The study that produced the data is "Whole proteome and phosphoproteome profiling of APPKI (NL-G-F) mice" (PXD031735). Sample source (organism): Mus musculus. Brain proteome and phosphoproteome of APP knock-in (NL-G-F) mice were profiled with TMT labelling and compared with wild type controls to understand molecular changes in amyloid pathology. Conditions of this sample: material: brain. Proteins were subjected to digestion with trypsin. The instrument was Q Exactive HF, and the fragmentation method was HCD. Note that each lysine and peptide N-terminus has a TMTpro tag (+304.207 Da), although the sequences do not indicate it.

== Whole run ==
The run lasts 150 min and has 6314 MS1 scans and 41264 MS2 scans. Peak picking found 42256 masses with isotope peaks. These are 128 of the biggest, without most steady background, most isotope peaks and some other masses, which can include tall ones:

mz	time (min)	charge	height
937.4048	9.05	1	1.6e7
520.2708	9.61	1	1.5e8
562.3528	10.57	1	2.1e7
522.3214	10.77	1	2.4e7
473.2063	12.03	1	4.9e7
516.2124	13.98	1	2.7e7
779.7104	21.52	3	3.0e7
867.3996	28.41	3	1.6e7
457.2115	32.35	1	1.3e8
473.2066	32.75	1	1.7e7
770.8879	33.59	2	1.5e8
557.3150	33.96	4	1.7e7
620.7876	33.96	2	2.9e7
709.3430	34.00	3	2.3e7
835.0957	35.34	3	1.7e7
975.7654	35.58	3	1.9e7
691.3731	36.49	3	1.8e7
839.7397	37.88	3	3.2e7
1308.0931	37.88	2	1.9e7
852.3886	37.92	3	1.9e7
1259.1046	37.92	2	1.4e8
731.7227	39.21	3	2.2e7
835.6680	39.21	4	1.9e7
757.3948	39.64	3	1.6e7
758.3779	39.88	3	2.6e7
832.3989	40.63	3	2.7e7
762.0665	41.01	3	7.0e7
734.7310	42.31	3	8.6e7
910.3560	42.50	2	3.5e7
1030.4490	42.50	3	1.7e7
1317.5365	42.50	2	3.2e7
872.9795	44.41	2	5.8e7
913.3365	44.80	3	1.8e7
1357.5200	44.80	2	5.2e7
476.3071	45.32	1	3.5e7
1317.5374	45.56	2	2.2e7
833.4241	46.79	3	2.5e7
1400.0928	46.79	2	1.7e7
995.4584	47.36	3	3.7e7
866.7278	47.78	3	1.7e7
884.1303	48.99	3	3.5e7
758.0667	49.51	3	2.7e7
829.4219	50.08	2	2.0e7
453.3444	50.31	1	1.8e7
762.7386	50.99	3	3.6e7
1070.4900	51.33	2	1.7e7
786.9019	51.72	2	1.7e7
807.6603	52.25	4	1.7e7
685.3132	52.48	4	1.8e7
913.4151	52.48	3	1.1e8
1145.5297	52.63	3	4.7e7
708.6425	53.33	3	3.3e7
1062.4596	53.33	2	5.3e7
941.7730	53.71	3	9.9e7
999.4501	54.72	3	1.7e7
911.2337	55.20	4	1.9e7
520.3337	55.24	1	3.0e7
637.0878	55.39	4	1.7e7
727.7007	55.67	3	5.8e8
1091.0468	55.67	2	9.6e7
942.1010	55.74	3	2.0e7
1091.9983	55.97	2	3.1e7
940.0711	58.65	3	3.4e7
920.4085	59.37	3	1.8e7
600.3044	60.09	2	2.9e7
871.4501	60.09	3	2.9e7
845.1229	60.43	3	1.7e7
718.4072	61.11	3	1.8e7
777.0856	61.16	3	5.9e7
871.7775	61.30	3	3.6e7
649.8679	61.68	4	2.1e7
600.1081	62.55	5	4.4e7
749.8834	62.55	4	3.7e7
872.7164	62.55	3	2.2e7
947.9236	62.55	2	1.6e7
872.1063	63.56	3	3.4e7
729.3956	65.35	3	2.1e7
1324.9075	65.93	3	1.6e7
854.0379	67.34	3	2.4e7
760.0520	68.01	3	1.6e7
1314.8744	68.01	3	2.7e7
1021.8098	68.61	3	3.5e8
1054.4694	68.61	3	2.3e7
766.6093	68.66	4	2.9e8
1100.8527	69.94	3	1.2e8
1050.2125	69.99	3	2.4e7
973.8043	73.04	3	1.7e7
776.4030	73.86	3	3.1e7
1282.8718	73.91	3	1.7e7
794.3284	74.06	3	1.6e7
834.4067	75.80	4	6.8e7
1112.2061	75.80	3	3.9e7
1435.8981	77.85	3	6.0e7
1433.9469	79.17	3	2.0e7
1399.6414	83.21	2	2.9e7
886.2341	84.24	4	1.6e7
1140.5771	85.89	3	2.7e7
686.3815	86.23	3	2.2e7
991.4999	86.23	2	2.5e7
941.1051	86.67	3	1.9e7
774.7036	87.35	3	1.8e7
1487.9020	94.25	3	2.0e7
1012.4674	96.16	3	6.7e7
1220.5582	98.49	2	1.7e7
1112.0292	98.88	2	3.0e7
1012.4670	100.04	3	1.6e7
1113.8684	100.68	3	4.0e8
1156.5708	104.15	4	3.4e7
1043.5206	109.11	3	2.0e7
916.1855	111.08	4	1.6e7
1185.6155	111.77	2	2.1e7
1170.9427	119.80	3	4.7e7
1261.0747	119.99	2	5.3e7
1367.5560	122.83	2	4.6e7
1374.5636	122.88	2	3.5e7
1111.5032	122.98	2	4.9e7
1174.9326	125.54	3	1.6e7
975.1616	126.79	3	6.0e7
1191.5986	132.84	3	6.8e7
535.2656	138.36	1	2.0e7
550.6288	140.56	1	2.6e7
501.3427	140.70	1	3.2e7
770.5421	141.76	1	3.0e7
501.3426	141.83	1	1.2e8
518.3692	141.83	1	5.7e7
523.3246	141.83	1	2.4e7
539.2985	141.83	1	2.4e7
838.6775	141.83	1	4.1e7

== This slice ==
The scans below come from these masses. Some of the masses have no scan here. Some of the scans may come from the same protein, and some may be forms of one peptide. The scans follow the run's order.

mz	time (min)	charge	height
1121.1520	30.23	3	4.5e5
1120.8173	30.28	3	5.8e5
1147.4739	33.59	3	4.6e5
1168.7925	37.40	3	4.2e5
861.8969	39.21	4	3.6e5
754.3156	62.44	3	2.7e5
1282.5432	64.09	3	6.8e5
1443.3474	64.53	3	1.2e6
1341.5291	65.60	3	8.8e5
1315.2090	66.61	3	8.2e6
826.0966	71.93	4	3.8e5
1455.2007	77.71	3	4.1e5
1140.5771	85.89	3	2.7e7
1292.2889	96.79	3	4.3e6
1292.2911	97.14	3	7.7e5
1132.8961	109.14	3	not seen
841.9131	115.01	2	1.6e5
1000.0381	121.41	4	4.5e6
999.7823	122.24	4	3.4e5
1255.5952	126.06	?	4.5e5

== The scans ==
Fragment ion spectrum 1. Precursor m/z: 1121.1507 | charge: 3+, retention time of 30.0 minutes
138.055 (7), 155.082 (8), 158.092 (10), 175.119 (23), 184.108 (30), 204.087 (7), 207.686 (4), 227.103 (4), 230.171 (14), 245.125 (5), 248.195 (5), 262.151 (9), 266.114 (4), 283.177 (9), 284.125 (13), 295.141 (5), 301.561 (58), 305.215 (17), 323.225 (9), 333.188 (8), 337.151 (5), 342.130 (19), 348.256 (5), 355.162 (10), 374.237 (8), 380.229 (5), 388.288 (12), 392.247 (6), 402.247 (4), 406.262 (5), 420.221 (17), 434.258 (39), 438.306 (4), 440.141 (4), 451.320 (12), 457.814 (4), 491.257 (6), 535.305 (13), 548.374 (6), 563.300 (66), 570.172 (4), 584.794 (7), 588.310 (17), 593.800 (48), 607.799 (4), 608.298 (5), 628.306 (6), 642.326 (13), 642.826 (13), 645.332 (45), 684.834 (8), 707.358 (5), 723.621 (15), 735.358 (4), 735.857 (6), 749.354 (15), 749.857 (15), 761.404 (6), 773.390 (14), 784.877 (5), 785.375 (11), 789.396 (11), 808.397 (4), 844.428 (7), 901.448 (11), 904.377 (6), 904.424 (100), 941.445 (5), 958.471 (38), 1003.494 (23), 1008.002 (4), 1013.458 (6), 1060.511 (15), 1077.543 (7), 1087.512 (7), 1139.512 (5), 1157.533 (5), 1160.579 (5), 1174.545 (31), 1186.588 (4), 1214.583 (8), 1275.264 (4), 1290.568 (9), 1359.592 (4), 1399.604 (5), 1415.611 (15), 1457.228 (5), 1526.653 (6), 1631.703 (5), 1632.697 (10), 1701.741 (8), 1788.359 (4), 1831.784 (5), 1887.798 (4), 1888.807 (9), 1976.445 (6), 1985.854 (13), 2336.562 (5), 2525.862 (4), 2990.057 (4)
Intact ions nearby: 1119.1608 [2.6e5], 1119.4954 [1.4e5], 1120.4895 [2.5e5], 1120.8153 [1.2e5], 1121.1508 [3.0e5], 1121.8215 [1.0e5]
Fragment annotation: 175.119: y1 +R, 262.151: y2 +S, 333.188: y3 +A, 420.221: y4 +S, 491.257: y5 +A, 588.310: y6 +P, 645.332: y7 +G, 773.390: y8 +Q, 844.428: y9 +A, 901.448: y10 +G, 958.471: y11 +G, 1087.512: y12 +E, 1174.545: y13 +S, 434.258: b1 +E, 563.300: b2 +E, 789.396: b4 +PE, 904.424: b5 +D, 1003.494: b6 +V, 1060.511: b7 +G, 158.092: y1-NH3, 245.125: y2-NH3, 628.306: y7-NH3, 941.445: y11-NH3, 1415.611: y16-H3PO4, 1214.583: b9-CH4SO, 406.262: a1, 535.305: a2, 761.404: a4, 155.082: PG internal, 227.103: EP internal, 266.114: PGE-H2O internal, 284.125: PGE internal, 342.130: PED internal, 355.162: APGE internal, 305.215: intact tag
Interpretation: EEPEDVGM(+15.99)APGEASQGS(+79.97)DSEGGAQGPASASR with an M+1 precursor, 80% / EEPEDVGM(+15.99)APGEAS(+79.97)QGSDSEGGAQGPASASR with an M+1 precursor, 20%
Too few site-determining ions to place the modification firmly.

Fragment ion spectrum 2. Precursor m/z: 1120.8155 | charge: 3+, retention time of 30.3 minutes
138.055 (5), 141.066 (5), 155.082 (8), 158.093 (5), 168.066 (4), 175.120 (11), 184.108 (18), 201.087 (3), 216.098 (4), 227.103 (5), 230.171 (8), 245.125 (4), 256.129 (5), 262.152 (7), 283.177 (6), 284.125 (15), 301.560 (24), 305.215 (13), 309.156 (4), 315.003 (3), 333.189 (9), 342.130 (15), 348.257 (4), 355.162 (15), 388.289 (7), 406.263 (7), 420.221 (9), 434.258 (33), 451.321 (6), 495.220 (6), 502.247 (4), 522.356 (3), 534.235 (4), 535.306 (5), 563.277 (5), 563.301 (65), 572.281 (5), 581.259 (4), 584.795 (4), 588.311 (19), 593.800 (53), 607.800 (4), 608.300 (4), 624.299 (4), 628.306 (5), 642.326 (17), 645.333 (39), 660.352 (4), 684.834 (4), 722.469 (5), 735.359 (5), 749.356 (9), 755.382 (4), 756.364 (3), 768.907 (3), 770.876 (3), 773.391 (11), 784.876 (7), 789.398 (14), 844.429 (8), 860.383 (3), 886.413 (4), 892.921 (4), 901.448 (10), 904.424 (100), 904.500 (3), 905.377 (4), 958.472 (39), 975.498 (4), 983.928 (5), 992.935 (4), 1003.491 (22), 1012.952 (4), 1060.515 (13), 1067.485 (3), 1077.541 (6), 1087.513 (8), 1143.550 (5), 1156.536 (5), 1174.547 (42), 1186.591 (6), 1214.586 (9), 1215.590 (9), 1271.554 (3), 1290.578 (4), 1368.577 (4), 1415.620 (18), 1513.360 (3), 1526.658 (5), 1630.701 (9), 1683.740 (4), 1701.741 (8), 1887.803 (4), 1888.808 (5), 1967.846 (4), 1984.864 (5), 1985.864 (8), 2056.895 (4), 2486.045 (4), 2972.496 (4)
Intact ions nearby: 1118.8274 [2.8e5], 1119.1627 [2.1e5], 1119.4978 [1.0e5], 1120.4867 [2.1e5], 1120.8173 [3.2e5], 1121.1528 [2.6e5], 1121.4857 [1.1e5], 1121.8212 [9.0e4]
Fragment annotation: 175.120: y1 +R, 262.152: y2 +S, 333.189: y3 +A, 420.221: y4 +S, 588.311: y6 +PA, 645.333: y7 +G, 773.391: y8 +Q, 844.429: y9 +A, 901.448: y10 +G, 958.472: y11 +G, 1087.513: y12 +E, 1174.547: y13 +S, 434.258: b1 +E, 563.301: b2 +E, 660.352: b3 +P, 789.398: b4 +E, 904.424: b5 +D, 1003.491: b6 +V, 1060.515: b7 +G, 158.093: y1-NH3, 245.125: y2-NH3, 628.306: y7-NH3, 755.382: y8-H2O, 756.364: y8-NH3, 1156.536: y13-H2O, 1271.554: y14-H2O, 1415.620: y16-H3PO4, 1630.701: y18-H3PO4, 1984.864: y22-H3PO4, 992.935: y22-H3PO4^2+, 886.413: b5-H2O, 1143.550: b8-CH4SO, 1214.586: b9-CH4SO, 406.263: a1, 535.306: a2, 975.498: a6, 155.082: PG internal, 201.087: EA internal, 216.098: SQ internal, 227.103: EP internal, 256.129: PAS internal, 284.125: PGE internal, 342.130: PED internal, 355.162: APGE internal, 305.215: intact tag, 1215.590: b9-CH4SO M+1, 1985.864: y22-H3PO4 M+1
Interpretation: EEPEDVGM(+15.99)APGEASQGS(+79.97)DSEGGAQGPASASR, 90%

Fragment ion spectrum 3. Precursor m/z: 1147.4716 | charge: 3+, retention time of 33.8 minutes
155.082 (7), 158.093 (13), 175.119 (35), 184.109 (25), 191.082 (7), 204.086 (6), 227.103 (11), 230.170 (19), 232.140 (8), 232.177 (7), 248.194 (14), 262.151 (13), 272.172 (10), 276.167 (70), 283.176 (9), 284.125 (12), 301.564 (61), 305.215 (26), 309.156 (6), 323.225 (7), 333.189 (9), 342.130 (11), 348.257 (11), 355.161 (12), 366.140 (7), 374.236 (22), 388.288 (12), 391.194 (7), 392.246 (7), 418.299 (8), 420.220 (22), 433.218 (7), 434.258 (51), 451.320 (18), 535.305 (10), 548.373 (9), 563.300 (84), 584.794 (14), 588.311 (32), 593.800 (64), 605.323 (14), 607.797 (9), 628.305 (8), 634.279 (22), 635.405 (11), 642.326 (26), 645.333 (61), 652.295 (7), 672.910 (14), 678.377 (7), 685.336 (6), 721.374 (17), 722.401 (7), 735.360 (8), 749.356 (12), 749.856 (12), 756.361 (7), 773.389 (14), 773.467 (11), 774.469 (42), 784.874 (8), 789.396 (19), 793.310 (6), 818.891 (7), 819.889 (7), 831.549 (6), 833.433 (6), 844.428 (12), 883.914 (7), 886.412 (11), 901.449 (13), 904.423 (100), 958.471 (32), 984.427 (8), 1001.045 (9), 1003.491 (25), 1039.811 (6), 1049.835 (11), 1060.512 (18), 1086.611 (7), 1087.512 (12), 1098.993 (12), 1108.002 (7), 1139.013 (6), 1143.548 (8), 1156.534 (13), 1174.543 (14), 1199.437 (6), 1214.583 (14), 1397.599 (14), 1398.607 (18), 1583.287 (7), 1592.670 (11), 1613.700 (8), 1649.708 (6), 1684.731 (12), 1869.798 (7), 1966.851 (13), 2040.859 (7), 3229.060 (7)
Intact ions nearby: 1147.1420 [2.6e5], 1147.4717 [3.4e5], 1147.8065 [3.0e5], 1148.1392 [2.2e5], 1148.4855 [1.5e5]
Relative to scan 2, this peptide measures about 79.97 Da heavier. Shared peaks include that scan's y6, y7, y8, y9, y10, y11, y12 and y13.
Fragment annotation: 175.119: y1 +R, 262.151: y2 +S, 333.189: y3 +A, 420.220: y4 +S, 588.311: y6 +PA, 645.333: y7 +G, 773.389: y8 +Q, 844.428: y9 +A, 901.449: y10 +G, 958.471: y11 +G, 1087.512: y12 +E, 1174.543: y13 +S, 434.258: b1 +E, 563.300: b2 +E, 789.396: b4 +PE, 904.423: b5 +D, 1003.491: b6 +V, 1060.512: b7 +G, 158.093: y1-NH3, 628.305: y7-NH3, 756.361: y8-NH3, 1156.534: y13-H2O, 886.412: b5-H2O, 1143.548: b8-CH4SO, 1214.583: b9-CH4SO, 535.305: a2, 284.125: PGE internal, 342.130: PED internal, 355.161: APGE internal, 305.215: intact tag
Interpretation: EEPEDVGM(+15.99)APGEAS(+79.97)QGS(+79.97)DSEGGAQGPASASR, 65% / EEPEDVGM(+15.99)APGEASQGS(+79.97)DS(+79.97)EGGAQGPASASR, 15% / EEPEDVGM(+15.99)APGEAS(+79.97)QGSDS(+79.97)EGGAQGPASASR, 15%
Too few site-determining ions to place the modification firmly.

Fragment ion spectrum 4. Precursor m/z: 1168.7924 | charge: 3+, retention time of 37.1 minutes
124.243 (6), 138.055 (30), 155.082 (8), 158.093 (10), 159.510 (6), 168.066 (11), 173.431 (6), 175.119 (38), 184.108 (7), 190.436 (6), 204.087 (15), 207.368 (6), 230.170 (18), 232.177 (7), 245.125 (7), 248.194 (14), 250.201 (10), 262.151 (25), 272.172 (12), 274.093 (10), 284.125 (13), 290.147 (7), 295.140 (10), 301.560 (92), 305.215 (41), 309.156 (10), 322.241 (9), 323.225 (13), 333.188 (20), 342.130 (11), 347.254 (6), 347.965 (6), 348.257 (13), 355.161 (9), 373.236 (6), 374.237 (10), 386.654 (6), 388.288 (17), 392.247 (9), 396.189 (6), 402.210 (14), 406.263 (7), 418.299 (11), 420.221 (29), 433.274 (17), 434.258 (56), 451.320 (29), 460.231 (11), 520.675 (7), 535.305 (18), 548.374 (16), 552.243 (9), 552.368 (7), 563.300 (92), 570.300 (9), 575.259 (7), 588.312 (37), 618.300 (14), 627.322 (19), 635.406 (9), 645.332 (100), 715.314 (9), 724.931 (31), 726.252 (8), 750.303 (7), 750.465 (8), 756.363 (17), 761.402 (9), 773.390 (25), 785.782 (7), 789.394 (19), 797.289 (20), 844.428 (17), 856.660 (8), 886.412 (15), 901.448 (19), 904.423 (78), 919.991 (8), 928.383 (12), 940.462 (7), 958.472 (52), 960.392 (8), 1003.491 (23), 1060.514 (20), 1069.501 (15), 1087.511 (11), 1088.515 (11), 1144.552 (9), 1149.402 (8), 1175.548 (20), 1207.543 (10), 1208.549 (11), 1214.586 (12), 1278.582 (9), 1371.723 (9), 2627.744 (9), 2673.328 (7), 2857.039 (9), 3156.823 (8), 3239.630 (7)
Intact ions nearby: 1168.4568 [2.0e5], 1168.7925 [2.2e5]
Relative to scan 2, the neutral mass is about 143.93 Da heavier. Recurring here: that scan's y4, y6, y7, y8, y9, y10, y11 and y12.
Fragment annotation: 175.119: y1 +R, 262.151: y2 +S, 333.188: y3 +A, 420.221: y4 +S, 588.312: y6 +PA, 645.332: y7 +G, 773.390: y8 +Q, 844.428: y9 +A, 901.448: y10 +G, 958.472: y11 +G, 1087.511: y12 +E, 797.289: y16^2+, 434.258: b1 +E, 563.300: b2 +E, 789.394: b4 +PE, 904.423: b5 +D, 1003.491: b6 +V, 1060.514: b7 +G, 158.093: y1-NH3, 245.125: y2-NH3, 402.210: y4-H2O, 570.300: y6-H2O, 627.322: y7-H2O, 756.363: y8-NH3, 940.462: y11-H2O, 1069.501: y12-H2O, 886.412: b5-H2O, 406.263: a1, 535.305: a2, 761.402: a4, 155.082: PG internal, 284.125: PGE internal, 342.130: PED internal, 355.161: APGE internal, 305.215: intact tag, 1088.515: y12 M+1
Interpretation: EEPEDVGMAPGEAS(+79.97)QGS(+79.97)DS(+79.97)EGGAQGPASASR, 65%

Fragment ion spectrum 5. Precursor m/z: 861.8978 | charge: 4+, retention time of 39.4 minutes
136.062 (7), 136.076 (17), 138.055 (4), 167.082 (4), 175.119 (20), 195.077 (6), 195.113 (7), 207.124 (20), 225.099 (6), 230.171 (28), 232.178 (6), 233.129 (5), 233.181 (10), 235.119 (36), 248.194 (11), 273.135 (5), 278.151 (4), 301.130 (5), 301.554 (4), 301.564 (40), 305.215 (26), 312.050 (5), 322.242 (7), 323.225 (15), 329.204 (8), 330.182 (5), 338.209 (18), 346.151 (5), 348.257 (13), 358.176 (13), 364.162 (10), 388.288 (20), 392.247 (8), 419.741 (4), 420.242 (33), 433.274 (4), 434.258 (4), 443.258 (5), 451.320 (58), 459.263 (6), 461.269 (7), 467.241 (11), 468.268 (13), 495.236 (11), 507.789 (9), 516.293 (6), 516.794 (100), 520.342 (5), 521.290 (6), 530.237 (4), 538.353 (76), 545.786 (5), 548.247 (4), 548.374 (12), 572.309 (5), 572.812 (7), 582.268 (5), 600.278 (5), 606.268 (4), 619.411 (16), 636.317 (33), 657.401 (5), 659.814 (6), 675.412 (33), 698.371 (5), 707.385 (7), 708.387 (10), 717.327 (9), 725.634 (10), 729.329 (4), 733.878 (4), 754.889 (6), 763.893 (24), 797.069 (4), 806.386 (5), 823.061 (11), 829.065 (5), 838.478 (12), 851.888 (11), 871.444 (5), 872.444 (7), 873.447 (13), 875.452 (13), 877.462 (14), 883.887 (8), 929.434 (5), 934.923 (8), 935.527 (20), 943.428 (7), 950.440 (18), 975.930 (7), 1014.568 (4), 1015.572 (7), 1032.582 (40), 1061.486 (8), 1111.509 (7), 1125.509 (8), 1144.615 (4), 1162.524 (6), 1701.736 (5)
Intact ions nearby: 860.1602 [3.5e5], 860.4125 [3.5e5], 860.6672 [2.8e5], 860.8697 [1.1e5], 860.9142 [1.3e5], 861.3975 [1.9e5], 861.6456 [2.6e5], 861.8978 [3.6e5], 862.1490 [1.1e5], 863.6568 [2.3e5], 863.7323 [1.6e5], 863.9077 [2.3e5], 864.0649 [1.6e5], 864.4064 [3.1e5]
Fragment annotation: 451.320: y1 +K, 538.353: y2 +S, 675.412: y3 +H, 338.209: y3^2+, 838.478: y4 +Y, 419.741: y4^2+, 935.527: y5 +P, 468.268: y5^2+, 1032.582: y6 +P, 516.794: y6^2+, 698.371: y9^2+ +PHE, 420.242: b1 +D, 521.290: b2 +T, 636.317: b3 +D, 520.342: y2-H2O, 657.401: y3-H2O, 329.204: y3-H2O^2+, 459.263: y5-H2O^2+, 1014.568: y6-H2O, 507.789: y6-H2O^2+, 572.309: y7-H2O^2+, 806.386: b5-H2O, 950.440: b7-H3PO4, 1162.524: b9-H3PO4, 659.814: b10-H3PO4^2+, 717.327: b11-H3PO4^2+, 392.247: a1, 195.113: PP internal, 207.124: PH-CO internal, 225.099: HS internal, 235.119: PH internal, 273.135: YH-CO internal, 301.130: YH internal, 346.151: PHE-H2O internal, 358.176: PPY internal, 364.162: PHE internal, 495.236: PPYH internal, 548.247: PSPHE internal, 582.268: PPYHS internal, 136.076: imm. Y, 305.215: intact tag, 572.812: y7-H2O^2+ M+1, 1015.572: y6-H2O M+1
Interpretation: DTDSTGS(+79.97)PDRDGM(+15.99)QPSPHEPPYHSK with an M+2 precursor, 65% / DTDS(+79.97)TGSPDRDGM(+15.99)QPSPHEPPYHSK with an M+2 precursor, 20% / DTDST(+79.97)GSPDRDGM(+15.99)QPSPHEPPYHSK with an M+2 precursor, 10%
Too few site-determining ions to place the modification firmly.

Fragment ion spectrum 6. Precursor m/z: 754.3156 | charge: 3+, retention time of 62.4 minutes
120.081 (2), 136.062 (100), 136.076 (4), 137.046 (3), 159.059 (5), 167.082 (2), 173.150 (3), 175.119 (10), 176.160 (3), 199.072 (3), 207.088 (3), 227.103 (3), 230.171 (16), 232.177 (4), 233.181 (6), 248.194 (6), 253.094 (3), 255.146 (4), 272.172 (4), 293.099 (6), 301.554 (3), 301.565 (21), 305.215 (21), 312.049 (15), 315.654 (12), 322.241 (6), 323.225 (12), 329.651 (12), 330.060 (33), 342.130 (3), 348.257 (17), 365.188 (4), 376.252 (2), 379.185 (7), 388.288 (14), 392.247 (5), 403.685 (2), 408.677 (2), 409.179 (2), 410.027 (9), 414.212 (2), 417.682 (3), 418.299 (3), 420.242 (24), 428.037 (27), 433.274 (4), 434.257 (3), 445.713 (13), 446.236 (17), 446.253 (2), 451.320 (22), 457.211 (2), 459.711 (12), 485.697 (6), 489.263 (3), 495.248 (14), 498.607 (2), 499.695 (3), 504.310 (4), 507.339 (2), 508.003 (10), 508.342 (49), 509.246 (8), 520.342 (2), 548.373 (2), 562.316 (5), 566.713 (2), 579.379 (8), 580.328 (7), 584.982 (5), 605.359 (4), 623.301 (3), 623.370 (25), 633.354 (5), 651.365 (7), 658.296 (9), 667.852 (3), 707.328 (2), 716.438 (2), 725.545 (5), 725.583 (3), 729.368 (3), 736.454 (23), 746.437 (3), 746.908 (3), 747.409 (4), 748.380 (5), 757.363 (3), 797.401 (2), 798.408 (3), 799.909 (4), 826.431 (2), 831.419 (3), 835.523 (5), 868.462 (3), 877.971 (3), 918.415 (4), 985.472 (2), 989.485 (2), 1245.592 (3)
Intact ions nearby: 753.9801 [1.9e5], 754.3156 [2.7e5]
Fragment annotation: none made
Interpretation: no peptide assigned

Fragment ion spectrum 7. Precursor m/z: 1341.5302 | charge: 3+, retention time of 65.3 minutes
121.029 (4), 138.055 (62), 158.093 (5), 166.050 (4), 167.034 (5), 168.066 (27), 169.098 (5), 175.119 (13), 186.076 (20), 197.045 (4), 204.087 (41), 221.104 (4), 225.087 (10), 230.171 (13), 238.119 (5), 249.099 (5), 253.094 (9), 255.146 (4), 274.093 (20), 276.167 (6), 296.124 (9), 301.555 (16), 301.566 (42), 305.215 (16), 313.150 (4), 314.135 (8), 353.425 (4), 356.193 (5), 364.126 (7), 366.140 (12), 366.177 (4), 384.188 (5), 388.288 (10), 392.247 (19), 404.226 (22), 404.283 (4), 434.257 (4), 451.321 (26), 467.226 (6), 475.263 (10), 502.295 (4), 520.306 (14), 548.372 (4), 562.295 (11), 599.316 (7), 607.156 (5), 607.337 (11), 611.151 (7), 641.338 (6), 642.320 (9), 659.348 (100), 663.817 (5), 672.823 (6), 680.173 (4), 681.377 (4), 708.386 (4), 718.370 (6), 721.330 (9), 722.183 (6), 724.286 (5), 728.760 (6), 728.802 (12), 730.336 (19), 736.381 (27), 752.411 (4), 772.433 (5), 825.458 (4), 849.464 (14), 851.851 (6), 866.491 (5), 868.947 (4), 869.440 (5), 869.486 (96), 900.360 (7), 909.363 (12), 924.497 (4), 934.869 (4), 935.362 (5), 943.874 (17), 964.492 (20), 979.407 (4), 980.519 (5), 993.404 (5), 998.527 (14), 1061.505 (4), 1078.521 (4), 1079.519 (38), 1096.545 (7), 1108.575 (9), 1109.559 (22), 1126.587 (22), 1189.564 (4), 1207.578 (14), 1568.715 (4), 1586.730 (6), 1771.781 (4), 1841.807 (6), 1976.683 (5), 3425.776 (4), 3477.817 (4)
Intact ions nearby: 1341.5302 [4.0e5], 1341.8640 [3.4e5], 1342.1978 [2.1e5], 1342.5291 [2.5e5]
Fragment annotation: 175.119: y1 +R, 276.167: y2 +T, 404.226: y4 +GA, 475.263: y5 +A, 562.295: y6 +S, 659.348: y7 +P, 772.433: y8 +L, 869.486: y9 +P, 998.527: y10 +E, 1126.587: y11 +Q, 1586.730: y15, 392.247: b1 +S, 520.306: b2 +Q, 607.337: b3 +S, 736.381: b4 +E, 849.464: b5 +L, 964.492: b6 +D, 1079.519: b7 +D, 1207.578: b8 +Q, 672.823: b9^2+ +H, 730.336: b10^2+ +D, 851.851: b11^2+ +Y(+79.97), 909.363: b12^2+ +D, 158.093: y1-NH3, 641.338: y7-H2O, 642.320: y7-NH3, 980.519: y10-H2O, 1108.575: y11-H2O, 1109.559: y11-NH3, 1568.715: y15-H2O, 1841.807: y18-H3PO4, 502.295: b2-H2O, 718.370: b4-H2O, 1061.505: b7-H2O, 1189.564: b8-H2O, 663.817: b9-H2O^2+, 721.330: b10-H2O^2+, 900.360: b12-H2O^2+, 943.874: b13-H3PO4^2+, 993.404: b14-H3PO4^2+, 708.386: a4, 253.094: HD internal, 313.150: PSAG internal, 384.188: PSAGA internal, 611.151: HDY(+79.97)D internal, 305.215: intact tag
Interpretation: SQSELDDQHDY(+79.97)DS(+79.97)VAS(+79.97)DEDTDQEPLPSAGATR, 90% / SQSELDDQHDY(+79.97)DS(+79.97)VASDEDT(+79.97)DQEPLPSAGATR, 10%
Too few site-determining ions to place the modification firmly.

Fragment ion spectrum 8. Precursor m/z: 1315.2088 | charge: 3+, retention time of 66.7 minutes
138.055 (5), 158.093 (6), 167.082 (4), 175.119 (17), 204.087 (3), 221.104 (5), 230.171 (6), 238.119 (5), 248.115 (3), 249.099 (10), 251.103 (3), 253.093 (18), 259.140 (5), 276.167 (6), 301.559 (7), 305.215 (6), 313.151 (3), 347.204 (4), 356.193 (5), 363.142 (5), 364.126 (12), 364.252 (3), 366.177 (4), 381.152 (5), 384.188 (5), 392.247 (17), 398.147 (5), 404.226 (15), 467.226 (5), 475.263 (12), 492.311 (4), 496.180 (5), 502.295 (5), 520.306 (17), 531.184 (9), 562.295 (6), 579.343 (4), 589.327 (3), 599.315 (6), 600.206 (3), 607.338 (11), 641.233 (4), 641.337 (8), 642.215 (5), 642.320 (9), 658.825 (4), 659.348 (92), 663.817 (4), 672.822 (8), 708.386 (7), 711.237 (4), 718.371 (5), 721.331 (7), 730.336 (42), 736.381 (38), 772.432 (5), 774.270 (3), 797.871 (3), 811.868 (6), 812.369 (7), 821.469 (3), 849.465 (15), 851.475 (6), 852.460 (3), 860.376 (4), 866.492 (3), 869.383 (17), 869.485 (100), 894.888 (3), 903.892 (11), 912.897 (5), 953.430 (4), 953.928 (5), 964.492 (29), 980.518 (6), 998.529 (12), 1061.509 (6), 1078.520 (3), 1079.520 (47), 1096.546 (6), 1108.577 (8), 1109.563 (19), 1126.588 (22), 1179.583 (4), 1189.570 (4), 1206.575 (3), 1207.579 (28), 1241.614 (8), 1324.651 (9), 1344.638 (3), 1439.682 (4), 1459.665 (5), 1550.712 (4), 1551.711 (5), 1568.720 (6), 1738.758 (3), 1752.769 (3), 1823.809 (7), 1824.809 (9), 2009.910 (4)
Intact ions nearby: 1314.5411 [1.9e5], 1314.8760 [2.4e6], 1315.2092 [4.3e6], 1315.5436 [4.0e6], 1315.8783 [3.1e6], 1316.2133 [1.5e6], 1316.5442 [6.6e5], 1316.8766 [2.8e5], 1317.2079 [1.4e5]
Fragment annotation: 175.119: y1 +R, 276.167: y2 +T, 347.204: y3 +A, 404.226: y4 +G, 475.263: y5 +A, 562.295: y6 +S, 659.348: y7 +P, 772.432: y8 +L, 869.485: y9 +P, 998.529: y10 +E, 1126.588: y11 +Q, 1241.614: y12 +D, 392.247: b1 +S, 520.306: b2 +Q, 607.338: b3 +S, 736.381: b4 +E, 849.465: b5 +L, 964.492: b6 +D, 1079.520: b7 +D, 1207.579: b8 +Q, 1344.638: b9 +H, 672.822: b9^2+, 1459.665: b10 +D, 730.336: b10^2+, 811.868: b11^2+ +Y, 869.383: b12^2+ +D, 158.093: y1-NH3, 259.140: y2-NH3, 641.337: y7-H2O, 642.320: y7-NH3, 851.475: y9-H2O, 852.460: y9-NH3, 980.518: y10-H2O, 1108.577: y11-H2O, 1109.563: y11-NH3, 1324.651: y13-H3PO4, 1439.682: y14-H3PO4, 1568.720: y15-H3PO4, 502.295: b2-H2O, 589.327: b3-H2O, 718.371: b4-H2O, 1061.509: b7-H2O, 1189.570: b8-H2O, 663.817: b9-H2O^2+, 721.331: b10-H2O^2+, 860.376: b12-H2O^2+, 903.892: b13-H3PO4^2+, 953.430: b14-H3PO4^2+, 364.252: a1, 492.311: a2, 579.343: a3, 708.386: a4, 821.469: a5, 1179.583: a8, 253.093: HD internal, 313.151: PSAG internal, 381.152: DQH internal, 384.188: PSAGA internal, 496.180: DDQH internal, 531.184: HDYD internal, 305.215: intact tag, 812.369: b11^2+ M+1, 953.928: b14-H3PO4^2+ M+1
Interpretation: SQSELDDQHDYDS(+79.97)VASDEDT(+79.97)DQEPLPSAGATR with an M+1 precursor, 50% / SQSELDDQHDYDSVAS(+79.97)DEDT(+79.97)DQEPLPSAGATR with an M+1 precursor, 45%
Too few site-determining ions to place the modification firmly.

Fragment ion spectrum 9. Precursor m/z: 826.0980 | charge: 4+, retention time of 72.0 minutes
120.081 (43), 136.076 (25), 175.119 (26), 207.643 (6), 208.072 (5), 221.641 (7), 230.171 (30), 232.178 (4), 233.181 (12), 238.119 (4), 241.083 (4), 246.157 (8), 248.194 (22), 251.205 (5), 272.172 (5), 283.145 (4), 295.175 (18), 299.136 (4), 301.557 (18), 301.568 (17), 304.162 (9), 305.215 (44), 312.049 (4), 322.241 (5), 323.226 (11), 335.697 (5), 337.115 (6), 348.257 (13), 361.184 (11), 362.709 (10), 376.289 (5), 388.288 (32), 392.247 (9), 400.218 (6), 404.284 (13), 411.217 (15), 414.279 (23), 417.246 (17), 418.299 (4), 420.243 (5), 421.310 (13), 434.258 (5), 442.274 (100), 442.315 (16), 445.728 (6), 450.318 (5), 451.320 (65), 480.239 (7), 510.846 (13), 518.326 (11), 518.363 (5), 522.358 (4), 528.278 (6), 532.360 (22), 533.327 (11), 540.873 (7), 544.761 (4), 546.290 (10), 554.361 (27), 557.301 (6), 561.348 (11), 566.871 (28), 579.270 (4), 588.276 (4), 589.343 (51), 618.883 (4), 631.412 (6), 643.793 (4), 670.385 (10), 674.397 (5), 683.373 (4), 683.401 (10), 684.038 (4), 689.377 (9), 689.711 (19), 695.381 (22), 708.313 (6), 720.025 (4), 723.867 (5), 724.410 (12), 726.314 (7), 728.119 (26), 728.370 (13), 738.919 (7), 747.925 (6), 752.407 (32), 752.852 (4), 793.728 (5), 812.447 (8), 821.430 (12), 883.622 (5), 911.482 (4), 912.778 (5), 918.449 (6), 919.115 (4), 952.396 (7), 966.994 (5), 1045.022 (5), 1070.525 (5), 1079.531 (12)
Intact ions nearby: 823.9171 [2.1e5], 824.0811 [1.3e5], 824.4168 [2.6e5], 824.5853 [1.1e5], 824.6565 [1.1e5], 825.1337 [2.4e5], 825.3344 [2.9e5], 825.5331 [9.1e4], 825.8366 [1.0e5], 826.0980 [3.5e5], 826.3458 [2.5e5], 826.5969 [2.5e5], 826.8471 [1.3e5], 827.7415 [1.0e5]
Fragment annotation: 451.320: y1 +K, 883.622: y2 +K, 442.315: y2^2+, 510.846: y3^2+ +H, 554.361: y4^2+ +S, 618.883: y5^2+ +E, 683.401: y6^2+ +E, 747.925: y7^2+ +E, 812.447: y8^2+ +E, 442.274: b1 +H, 221.641: b1^2+, 589.343: b2 +F, 295.175: b2^2+, 752.407: b3 +Y, 674.397: y6-H2O^2+, 738.919: y7-H2O^2+, 911.482: y10-H3PO4^2+, 821.430: b4-H3PO4, 411.217: b4-H3PO4^2+, 414.279: a1, 561.348: a2, 724.410: a3, 120.081: imm. F, 136.076: imm. Y, 305.215: intact tag
Interpretation: HFYS(+79.97)S(+79.97)S(+79.97)ES(+79.97)EEEEESHKK, 98%

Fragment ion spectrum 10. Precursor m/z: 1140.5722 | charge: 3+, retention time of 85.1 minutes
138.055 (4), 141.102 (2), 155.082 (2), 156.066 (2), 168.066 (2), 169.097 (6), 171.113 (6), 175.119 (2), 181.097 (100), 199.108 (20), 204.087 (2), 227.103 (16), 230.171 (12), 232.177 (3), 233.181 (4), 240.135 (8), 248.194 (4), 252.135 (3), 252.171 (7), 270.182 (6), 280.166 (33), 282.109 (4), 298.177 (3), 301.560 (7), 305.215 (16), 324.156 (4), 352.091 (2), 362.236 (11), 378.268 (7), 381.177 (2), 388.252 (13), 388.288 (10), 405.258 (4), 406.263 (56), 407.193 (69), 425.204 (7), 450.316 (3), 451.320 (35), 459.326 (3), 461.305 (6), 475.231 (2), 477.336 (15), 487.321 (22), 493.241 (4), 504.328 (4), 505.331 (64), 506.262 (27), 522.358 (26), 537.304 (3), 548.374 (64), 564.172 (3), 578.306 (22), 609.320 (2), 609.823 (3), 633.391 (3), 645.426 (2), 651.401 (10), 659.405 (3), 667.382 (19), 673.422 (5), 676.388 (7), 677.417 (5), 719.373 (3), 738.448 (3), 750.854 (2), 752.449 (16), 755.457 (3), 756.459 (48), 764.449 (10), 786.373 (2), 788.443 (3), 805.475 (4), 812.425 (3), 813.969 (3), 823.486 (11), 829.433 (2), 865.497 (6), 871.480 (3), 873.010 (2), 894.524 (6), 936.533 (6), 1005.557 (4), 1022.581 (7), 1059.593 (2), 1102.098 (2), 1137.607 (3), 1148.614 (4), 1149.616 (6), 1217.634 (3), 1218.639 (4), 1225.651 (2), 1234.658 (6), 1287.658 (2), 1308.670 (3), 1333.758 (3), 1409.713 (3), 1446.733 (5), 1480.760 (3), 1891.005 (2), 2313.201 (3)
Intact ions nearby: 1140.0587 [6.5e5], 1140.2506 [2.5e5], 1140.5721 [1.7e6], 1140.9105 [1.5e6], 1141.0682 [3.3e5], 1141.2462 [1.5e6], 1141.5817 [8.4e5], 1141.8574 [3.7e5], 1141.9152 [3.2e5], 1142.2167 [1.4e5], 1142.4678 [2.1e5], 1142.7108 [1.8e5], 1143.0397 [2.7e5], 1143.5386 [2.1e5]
Fragment annotation: 451.320: y1 +K, 522.358: y2 +A, 651.401: y3 +E, 752.449: y4 +T, 823.486: y5 +A, 894.524: y6 +A, 1022.581: y7 +Q, 1137.607: y8 +D, 1308.670: y10 +GN, 1409.713: y11 +T, 1480.760: y12 +A, 406.263: b1 +T, 505.331: b2 +V, 673.422: b4 +PA, 633.391: y3-H2O, 805.475: y5-H2O, 1005.557: y7-NH3, 1234.658: y22-H3PO4^2+, 487.321: b2-H2O, 756.459: b5-H3PO4, 676.388: b11-H3PO4^2+, 378.268: a1, 477.336: a2, 645.426: a4, 280.166: SPL-H2O internal, 298.177: SPL internal, 305.215: intact tag
Interpretation: TVPAT(+79.97)PPRTGSPLT(+79.97)VATGNDQAATEAK, 65% / TVPAT(+79.97)PPRTGS(+79.97)PLTVATGNDQAATEAK, 25%
Too few site-determining ions to place the modification firmly.

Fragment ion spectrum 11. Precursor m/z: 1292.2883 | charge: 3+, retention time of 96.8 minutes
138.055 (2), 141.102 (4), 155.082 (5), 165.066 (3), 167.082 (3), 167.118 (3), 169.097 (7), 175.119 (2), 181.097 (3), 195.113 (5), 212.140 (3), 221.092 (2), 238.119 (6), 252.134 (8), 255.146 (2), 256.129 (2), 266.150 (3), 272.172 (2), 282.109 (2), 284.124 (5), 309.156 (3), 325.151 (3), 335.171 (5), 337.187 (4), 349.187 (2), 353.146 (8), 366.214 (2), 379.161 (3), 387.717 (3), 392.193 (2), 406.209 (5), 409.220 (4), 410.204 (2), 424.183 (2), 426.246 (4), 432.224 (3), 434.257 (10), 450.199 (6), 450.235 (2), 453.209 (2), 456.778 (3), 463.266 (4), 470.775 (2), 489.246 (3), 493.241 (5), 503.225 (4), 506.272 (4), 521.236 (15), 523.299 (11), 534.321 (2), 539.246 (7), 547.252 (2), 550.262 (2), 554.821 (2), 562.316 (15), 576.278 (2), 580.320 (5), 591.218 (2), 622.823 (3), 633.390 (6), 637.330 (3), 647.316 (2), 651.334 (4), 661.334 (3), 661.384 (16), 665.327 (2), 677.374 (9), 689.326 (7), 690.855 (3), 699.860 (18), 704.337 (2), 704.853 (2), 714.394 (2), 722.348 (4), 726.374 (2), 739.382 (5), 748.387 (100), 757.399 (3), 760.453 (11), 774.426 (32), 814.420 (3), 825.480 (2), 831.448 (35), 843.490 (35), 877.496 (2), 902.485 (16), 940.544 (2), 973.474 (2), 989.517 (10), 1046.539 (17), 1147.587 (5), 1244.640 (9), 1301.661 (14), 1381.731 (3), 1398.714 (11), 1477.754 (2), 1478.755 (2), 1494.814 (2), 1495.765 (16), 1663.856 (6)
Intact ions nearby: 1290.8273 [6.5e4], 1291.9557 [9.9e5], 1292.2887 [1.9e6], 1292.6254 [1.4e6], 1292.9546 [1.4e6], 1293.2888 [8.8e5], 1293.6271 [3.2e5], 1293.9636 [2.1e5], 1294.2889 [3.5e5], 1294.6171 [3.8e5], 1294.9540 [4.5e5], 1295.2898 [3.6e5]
Fragment annotation: 175.119: y1 +R, 272.172: y2 +P, 426.246: y4 +PG, 523.299: y5 +P, 580.320: y6 +G, 677.374: y7 +P, 774.426: y8 +P, 387.717: y8^2+, 831.448: y9 +G, 902.485: y10 +A, 989.517: y11 +S, 1046.539: y12 +G, 1147.587: y13 +T, 1244.640: y14 +P, 622.823: y14^2+, 1301.661: y15 +G, 651.334: y15^2+, 1398.714: y16 +P, 699.860: y16^2+, 1495.765: y17 +P, 748.387: y17^2+, 1663.856: y19 +PA, 434.257: b1 +E, 562.316: b2 +Q, 661.384: b3 +V, 760.453: b4 +V, 255.146: y2-NH3, 409.220: y4-NH3, 506.272: y5-NH3, 757.399: y8-NH3, 814.420: y9-NH3, 690.855: y16-H2O^2+, 1477.754: y17-H2O, 739.382: y17-H2O^2+, 843.490: b5-H3PO4, 940.544: b6-H3PO4, 1381.731: b11-H3PO4, 1494.814: b12-H3PO4, 534.321: a2, 633.390: a3, 141.102: PA-CO internal, 155.082: PG internal, 167.118: PP-CO internal, 169.097: PA internal, 195.113: PP internal, 238.119: GPT-H2O internal, 252.134: PPG internal, 256.129: GPT internal, 266.150: PPA internal, 284.124: PAD internal, 309.156: GPPG internal, 337.187: PPAA internal, 349.187: PPGP internal, 406.209: PGPPG internal, 410.204: PGPTG internal, 450.235: PPGPT internal, 539.246: PPAASD internal, 1478.755: y17-H2O M+1
Interpretation: EQVVT(+79.97)PPAASDIPADS(+79.97)PAPAPPGPTGSAGPPGPPGPR with an M+1 precursor, 99%

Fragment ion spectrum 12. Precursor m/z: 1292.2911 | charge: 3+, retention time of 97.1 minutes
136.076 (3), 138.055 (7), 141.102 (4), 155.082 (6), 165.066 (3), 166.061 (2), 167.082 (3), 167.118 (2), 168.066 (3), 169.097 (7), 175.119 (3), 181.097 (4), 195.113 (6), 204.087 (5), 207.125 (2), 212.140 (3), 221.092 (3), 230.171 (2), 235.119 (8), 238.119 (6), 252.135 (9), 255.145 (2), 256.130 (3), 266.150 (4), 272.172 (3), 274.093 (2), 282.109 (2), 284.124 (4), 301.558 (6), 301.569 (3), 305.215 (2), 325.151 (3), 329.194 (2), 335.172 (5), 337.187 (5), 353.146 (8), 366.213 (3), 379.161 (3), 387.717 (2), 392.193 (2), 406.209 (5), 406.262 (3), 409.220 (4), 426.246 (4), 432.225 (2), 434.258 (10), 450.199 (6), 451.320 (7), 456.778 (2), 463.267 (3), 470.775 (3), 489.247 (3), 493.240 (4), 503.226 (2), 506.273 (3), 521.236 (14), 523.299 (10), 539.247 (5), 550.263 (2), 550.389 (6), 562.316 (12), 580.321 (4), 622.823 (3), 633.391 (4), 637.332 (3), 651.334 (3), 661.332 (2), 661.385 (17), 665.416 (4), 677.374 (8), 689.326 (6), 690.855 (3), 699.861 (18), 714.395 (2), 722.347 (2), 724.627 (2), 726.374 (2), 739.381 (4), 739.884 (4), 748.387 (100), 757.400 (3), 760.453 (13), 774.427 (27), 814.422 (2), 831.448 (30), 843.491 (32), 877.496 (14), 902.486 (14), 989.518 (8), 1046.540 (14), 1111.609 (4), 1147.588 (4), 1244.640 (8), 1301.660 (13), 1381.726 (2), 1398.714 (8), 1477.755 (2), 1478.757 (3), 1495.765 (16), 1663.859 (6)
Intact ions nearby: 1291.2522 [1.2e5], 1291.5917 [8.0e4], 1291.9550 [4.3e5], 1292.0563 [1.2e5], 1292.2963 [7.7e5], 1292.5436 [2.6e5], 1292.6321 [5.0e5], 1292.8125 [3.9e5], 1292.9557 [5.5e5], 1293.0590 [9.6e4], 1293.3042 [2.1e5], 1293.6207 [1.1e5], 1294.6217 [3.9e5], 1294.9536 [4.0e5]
Fragment annotation: 175.119: y1 +R, 272.172: y2 +P, 329.194: y3 +G, 426.246: y4 +P, 523.299: y5 +P, 580.321: y6 +G, 677.374: y7 +P, 774.427: y8 +P, 387.717: y8^2+, 831.448: y9 +G, 902.486: y10 +A, 989.518: y11 +S, 1046.540: y12 +G, 1147.588: y13 +T, 1244.640: y14 +P, 622.823: y14^2+, 1301.660: y15 +G, 651.334: y15^2+, 1398.714: y16 +P, 699.861: y16^2+, 1495.765: y17 +P, 748.387: y17^2+, 1663.859: y19 +PA, 434.258: b1 +E, 562.316: b2 +Q, 661.385: b3 +V, 760.453: b4 +V, 255.145: y2-NH3, 409.220: y4-NH3, 506.273: y5-NH3, 757.400: y8-NH3, 814.422: y9-NH3, 690.855: y16-H2O^2+, 1477.755: y17-H2O, 739.381: y17-H2O^2+, 843.491: b5-H3PO4, 1381.726: b11-H3PO4, 406.262: a1, 633.391: a3, 141.102: PA-CO internal, 155.082: PG internal, 167.118: PP-CO internal, 169.097: PA internal, 195.113: PP internal, 238.119: GPT-H2O internal, 252.135: PPG internal, 256.130: GPT internal, 266.150: PPA internal, 284.124: PAD internal, 337.187: PPAA internal, 406.209: PGPPG internal, 539.247: PPAASD internal, 305.215: intact tag, 739.884: y17-H2O^2+ M+1, 1478.757: y17-H2O M+1
Interpretation: EQVVT(+79.97)PPAASDIPADS(+79.97)PAPAPPGPTGSAGPPGPPGPR with an M+1 precursor, 95%

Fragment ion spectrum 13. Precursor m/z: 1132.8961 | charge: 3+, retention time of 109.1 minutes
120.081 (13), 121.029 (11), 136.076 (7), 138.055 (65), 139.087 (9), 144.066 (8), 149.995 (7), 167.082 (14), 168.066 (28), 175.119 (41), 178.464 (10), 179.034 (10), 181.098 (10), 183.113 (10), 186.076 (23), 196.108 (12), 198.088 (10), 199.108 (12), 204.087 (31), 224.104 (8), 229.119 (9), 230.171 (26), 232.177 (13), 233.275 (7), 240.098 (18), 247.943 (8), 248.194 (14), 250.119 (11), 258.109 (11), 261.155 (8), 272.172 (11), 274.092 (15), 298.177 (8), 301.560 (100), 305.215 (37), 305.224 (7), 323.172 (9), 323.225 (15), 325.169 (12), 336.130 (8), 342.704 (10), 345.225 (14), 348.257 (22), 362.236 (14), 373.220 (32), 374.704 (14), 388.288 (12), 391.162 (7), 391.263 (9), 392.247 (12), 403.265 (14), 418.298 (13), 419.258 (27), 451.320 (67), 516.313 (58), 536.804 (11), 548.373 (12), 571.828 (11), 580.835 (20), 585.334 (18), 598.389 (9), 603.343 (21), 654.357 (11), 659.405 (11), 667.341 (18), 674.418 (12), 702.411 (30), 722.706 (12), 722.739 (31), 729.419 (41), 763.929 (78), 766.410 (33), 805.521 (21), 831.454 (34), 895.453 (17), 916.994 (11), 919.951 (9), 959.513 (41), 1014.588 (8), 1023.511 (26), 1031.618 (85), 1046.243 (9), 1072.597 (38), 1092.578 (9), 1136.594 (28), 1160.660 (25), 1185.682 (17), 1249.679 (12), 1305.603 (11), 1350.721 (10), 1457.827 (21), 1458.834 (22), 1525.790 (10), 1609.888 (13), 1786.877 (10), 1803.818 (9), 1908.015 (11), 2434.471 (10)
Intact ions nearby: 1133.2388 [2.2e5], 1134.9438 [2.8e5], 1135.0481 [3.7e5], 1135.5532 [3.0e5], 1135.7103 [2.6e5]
Fragment annotation: 175.119: y1 +R, 373.220: y3 +PT, 805.521: y4 +K, 403.265: y4^2+, 1031.618: y6 +PE, 516.313: y6^2+, 1160.660: y7 +E, 580.835: y7^2+, 1457.827: y10 +PTV, 729.419: y10^2+, 419.258: b1 +N, 667.341: b3 +M(+15.99)T, 766.410: b4 +V, 895.453: b5 +E, 1023.511: b6 +Q, 1136.594: b7 +L, 1249.679: b8 +L, 1350.721: b9 +T, 1014.588: y6-NH3, 571.828: y7-H2O^2+, 763.929: y11-H3PO4^2+, 603.343: b3-CH4SO, 702.411: b4-CH4SO, 831.454: b5-CH4SO, 959.513: b6-CH4SO, 1072.597: b7-CH4SO, 1185.682: b8-CH4SO, 391.263: a1, 298.177: PTV internal, 659.405: PEK internal, 305.215: intact tag, 1458.834: y10 M+1
Interpretation: NM(+15.99)TVEQLLTGS(+79.97)PTS(+79.97)PTVEPEKPTR, 70% / NM(+15.99)TVEQLLTGSPT(+79.97)S(+79.97)PTVEPEKPTR, 25%
Too few site-determining ions to place the modification firmly.

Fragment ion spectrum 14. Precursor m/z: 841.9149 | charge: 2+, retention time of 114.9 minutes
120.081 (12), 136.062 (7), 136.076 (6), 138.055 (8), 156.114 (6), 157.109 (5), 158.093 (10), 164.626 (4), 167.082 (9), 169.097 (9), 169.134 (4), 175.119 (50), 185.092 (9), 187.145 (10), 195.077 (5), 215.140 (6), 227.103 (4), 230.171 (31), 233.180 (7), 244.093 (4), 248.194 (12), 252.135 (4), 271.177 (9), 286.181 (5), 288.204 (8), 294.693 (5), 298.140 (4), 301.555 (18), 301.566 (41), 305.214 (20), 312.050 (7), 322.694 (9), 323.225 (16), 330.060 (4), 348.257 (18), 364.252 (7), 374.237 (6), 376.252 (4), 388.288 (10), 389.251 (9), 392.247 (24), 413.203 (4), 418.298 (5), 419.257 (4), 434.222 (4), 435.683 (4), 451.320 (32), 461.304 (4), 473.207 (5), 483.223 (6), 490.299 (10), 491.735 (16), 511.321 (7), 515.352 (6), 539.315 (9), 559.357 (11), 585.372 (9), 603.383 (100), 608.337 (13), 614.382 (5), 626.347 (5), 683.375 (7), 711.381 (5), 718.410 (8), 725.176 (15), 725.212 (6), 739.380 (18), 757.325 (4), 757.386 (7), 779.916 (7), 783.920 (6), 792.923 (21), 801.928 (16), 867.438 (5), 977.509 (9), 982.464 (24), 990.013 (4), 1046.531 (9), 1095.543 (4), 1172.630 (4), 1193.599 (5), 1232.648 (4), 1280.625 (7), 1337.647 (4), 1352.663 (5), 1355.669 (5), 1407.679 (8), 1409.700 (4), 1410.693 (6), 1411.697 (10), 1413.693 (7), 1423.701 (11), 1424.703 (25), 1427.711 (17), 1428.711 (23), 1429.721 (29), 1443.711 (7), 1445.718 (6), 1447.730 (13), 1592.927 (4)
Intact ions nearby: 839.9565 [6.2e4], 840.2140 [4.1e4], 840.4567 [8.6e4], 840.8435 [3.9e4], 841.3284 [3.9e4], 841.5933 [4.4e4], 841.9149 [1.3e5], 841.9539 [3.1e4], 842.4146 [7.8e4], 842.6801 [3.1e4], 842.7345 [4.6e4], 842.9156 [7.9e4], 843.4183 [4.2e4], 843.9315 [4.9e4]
Fragment annotation: 175.119: y1 +R, 288.204: y2 +I, 389.251: y3 +T, 490.299: y4 +T, 603.383: y5 +L, 718.410: y6 +D, 977.509: y8 +MQ, 392.247: b1 +S, 539.315: b2 +F, 157.109: y1-H2O, 158.093: y1-NH3, 271.177: y2-NH3, 585.372: y5-H2O, 1046.531: y9-H3PO4, 1193.599: y10-H3PO4, 608.337: b3-H3PO4, 739.380: b4-H3PO4, 867.438: b5-H3PO4, 982.464: b6-H3PO4, 1095.543: b7-H3PO4, 364.252: a1, 511.321: a2, 792.923: prec-H3PO4^2+, 120.081: imm. F, 305.214: intact tag
Interpretation: SFS(+79.97)MQDLTTIR, 99%

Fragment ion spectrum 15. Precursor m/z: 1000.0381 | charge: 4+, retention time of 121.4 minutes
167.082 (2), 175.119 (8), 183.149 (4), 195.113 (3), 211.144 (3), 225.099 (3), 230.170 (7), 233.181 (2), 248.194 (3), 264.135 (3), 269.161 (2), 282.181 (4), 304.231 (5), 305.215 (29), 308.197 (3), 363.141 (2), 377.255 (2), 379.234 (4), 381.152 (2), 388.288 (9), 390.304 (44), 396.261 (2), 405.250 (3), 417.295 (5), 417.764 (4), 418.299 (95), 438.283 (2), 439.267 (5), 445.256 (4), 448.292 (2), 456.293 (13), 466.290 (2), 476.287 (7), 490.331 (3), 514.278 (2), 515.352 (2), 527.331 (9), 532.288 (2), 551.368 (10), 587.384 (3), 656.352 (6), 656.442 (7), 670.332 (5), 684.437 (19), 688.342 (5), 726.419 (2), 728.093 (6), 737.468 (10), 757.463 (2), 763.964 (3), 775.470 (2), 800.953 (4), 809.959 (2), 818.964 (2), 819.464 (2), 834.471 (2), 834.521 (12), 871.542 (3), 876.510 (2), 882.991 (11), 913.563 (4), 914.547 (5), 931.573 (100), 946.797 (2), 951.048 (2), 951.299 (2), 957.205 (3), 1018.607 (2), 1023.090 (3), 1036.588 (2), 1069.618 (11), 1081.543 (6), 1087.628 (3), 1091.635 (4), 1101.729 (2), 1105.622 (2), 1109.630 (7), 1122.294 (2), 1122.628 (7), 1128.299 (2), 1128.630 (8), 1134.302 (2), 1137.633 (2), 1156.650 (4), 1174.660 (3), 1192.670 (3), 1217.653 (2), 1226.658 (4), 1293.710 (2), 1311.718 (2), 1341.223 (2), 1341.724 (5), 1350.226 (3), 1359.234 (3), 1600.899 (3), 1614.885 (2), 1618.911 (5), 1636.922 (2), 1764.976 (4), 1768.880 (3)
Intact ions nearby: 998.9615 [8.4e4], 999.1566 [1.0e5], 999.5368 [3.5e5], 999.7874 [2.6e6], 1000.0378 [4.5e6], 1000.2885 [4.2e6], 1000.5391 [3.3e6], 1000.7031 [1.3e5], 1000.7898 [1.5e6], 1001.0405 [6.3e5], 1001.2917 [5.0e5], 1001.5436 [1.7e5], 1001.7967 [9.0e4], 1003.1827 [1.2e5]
Fragment annotation: 175.119: y1 +R, 456.293: y4 +PLA, 527.331: y5 +A, 737.468: y7 +PI, 834.521: y8 +P, 417.764: y8^2+, 931.573: y9 +P, 466.290: y9^2+, 1018.607: y10 +S, 418.299: b1 +L, 515.352: b2 +P, 1101.729: b5 +PGK, 551.368: b5^2+, 763.964: b10^2+, 438.283: y4-H2O, 439.267: y4-NH3, 914.547: y9-NH3, 1087.628: y11-H2O, 1174.660: y12-H3PO4, 1311.718: y13-H3PO4, 1618.911: y16-H3PO4, 809.959: y16-H3PO4^2+, 1091.635: b16-H3PO4^2+, 390.304: a1, 183.149: PI-CO internal, 195.113: PP internal, 211.144: PI internal, 282.181: PIA internal, 308.197: PPI internal, 379.234: PPIA internal, 405.250: PPPI internal, 445.256: PPIH internal, 476.287: PPPIA internal, 490.331: GK internal, 587.384: PGK internal, 684.437: PPGK internal, 305.215: intact tag
Interpretation: LPPGKPGVGDVSRPFS(+79.97)PPIHS(+79.97)SSPPPIAPLAR with an M+1 precursor, 35% / LPPGKPGVGDVSRPFS(+79.97)PPIHSS(+79.97)SPPPIAPLAR with an M+1 precursor, 20% / LPPGKPGVGDVS(+79.97)RPFS(+79.97)PPIHSSSPPPIAPLAR with an M+1 precursor, 15% / LPPGKPGVGDVSRPFS(+79.97)PPIHSSS(+79.97)PPPIAPLAR with an M+1 precursor, 10%
Too few site-determining ions to place the modification firmly.

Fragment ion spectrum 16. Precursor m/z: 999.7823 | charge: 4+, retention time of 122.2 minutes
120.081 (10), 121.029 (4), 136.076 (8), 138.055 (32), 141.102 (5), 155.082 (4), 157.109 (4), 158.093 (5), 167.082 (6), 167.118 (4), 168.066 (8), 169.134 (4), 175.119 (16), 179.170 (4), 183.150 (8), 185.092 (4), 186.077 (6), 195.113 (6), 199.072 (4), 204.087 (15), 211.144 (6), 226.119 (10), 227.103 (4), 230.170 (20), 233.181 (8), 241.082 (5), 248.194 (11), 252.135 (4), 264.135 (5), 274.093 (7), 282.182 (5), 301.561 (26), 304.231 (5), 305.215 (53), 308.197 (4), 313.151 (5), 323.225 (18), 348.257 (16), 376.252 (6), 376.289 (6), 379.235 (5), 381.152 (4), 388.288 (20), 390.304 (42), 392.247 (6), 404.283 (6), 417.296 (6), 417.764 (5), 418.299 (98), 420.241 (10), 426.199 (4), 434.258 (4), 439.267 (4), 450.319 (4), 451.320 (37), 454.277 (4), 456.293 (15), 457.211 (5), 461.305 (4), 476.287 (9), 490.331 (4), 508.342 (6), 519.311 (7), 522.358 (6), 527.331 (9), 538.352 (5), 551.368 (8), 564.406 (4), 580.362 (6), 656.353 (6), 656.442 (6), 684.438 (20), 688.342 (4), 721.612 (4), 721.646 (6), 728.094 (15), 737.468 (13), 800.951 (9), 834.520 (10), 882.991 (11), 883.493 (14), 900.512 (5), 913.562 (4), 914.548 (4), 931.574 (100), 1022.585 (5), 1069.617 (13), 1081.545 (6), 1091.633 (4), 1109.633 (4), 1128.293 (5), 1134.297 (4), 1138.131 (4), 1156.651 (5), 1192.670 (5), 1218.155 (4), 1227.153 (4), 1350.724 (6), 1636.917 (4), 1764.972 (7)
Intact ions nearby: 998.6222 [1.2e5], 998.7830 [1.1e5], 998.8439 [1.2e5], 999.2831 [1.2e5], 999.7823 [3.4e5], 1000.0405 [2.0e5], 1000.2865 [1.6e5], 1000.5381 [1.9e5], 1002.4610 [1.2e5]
Fragment annotation: 175.119: y1 +R, 456.293: y4 +PLA, 527.331: y5 +A, 737.468: y7 +PI, 834.520: y8 +P, 417.764: y8^2+, 931.574: y9 +P, 1192.670: y12 +SSS, 1636.917: y16, 418.299: b1 +L, 551.368: b5^2+, 157.109: y1-H2O, 158.093: y1-NH3, 439.267: y4-NH3, 914.548: y9-NH3, 390.304: a1, 252.135: PPG internal, 282.182: PIA internal, 308.197: PPI internal, 379.235: PPIA internal, 426.199: PGVGD internal, 476.287: PPPIA internal, 684.438: PPGK internal, 120.081: imm. F, 305.215: intact tag
Interpretation: LPPGKPGVGDVS(+79.97)RPFS(+79.97)PPIHSSSPPPIAPLAR, 65% / LPPGKPGVGDVSRPFS(+79.97)PPIHSSS(+79.97)PPPIAPLAR, 10% / LPPGKPGVGDVS(+79.97)RPFSPPIHSSS(+79.97)PPPIAPLAR, 5%
Too few site-determining ions to place the modification firmly.

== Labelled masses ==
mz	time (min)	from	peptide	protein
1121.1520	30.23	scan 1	EEPEDVGM(+15.99)APGEASQGS(+79.97)DSEGGAQGPASASR with an M+1 precursor (site uncertain)	Ube2o
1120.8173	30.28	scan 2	EEPEDVGM(+15.99)APGEASQGS(+79.97)DSEGGAQGPASASR	Ube2o
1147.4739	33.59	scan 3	EEPEDVGM(+15.99)APGEAS(+79.97)QGS(+79.97)DSEGGAQGPASASR (site uncertain)	Ube2o
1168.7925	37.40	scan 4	EEPEDVGMAPGEAS(+79.97)QGS(+79.97)DS(+79.97)EGGAQGPASASR (uncertain)	Ube2o, if the peptide is right
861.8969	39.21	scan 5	DTDSTGS(+79.97)PDRDGM(+15.99)QPSPHEPPYHSK with an M+2 precursor (site uncertain)	Sgip1
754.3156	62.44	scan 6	no label	-
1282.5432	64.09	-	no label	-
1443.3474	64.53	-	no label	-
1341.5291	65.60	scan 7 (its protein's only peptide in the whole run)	SQSELDDQHDY(+79.97)DS(+79.97)VAS(+79.97)DEDTDQEPLPSAGATR (site uncertain)	Git1 (rests on one peptide)
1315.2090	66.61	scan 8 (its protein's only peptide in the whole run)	SQSELDDQHDYDS(+79.97)VASDEDT(+79.97)DQEPLPSAGATR with an M+1 precursor (site uncertain)	Git1 (rests on one peptide)
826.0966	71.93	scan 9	HFYS(+79.97)S(+79.97)S(+79.97)ES(+79.97)EEEEESHKK	Sgip1
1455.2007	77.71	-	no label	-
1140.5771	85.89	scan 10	TVPAT(+79.97)PPRTGSPLT(+79.97)VATGNDQAATEAK (site uncertain)	Sgip1
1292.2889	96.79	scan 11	EQVVT(+79.97)PPAASDIPADS(+79.97)PAPAPPGPTGSAGPPGPPGPR with an M+1 precursor	Sgip1
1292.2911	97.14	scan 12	EQVVT(+79.97)PPAASDIPADS(+79.97)PAPAPPGPTGSAGPPGPPGPR with an M+1 precursor	Sgip1
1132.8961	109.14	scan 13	NM(+15.99)TVEQLLTGS(+79.97)PTS(+79.97)PTVEPEKPTR (site uncertain)	Ube2o
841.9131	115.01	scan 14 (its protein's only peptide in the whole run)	SFS(+79.97)MQDLTTIR	Reep1 (rests on one peptide)
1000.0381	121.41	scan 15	LPPGKPGVGDVSRPFS(+79.97)PPIHS(+79.97)SSPPPIAPLAR with an M+1 precursor (only a guess)	Sgip1, if the peptide is right
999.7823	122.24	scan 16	LPPGKPGVGDVS(+79.97)RPFS(+79.97)PPIHSSSPPPIAPLAR (uncertain)	Sgip1, if the peptide is right
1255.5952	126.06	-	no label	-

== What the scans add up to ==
- Scans 1, 2, 3 and 13: 2 peptides of (E3-independent) E2 ubiquitin-conjugating enzyme UBE2O (Ube2o, Q6ZPJ3). These scans cover residues 823-846 and 1180-1210 of its 1288 residues. Scan 4 may belong here too.
- Scans 5, 9, 10, 11 and 12: 4 peptides of SH3-containing GRB2-like protein 3-interacting protein 1 (Sgip1, Q8VD37). These scans cover residues 21-45, 100-116, 255-281 and 331-367 of its 806 residues. Scans 15 and 16 may belong here too.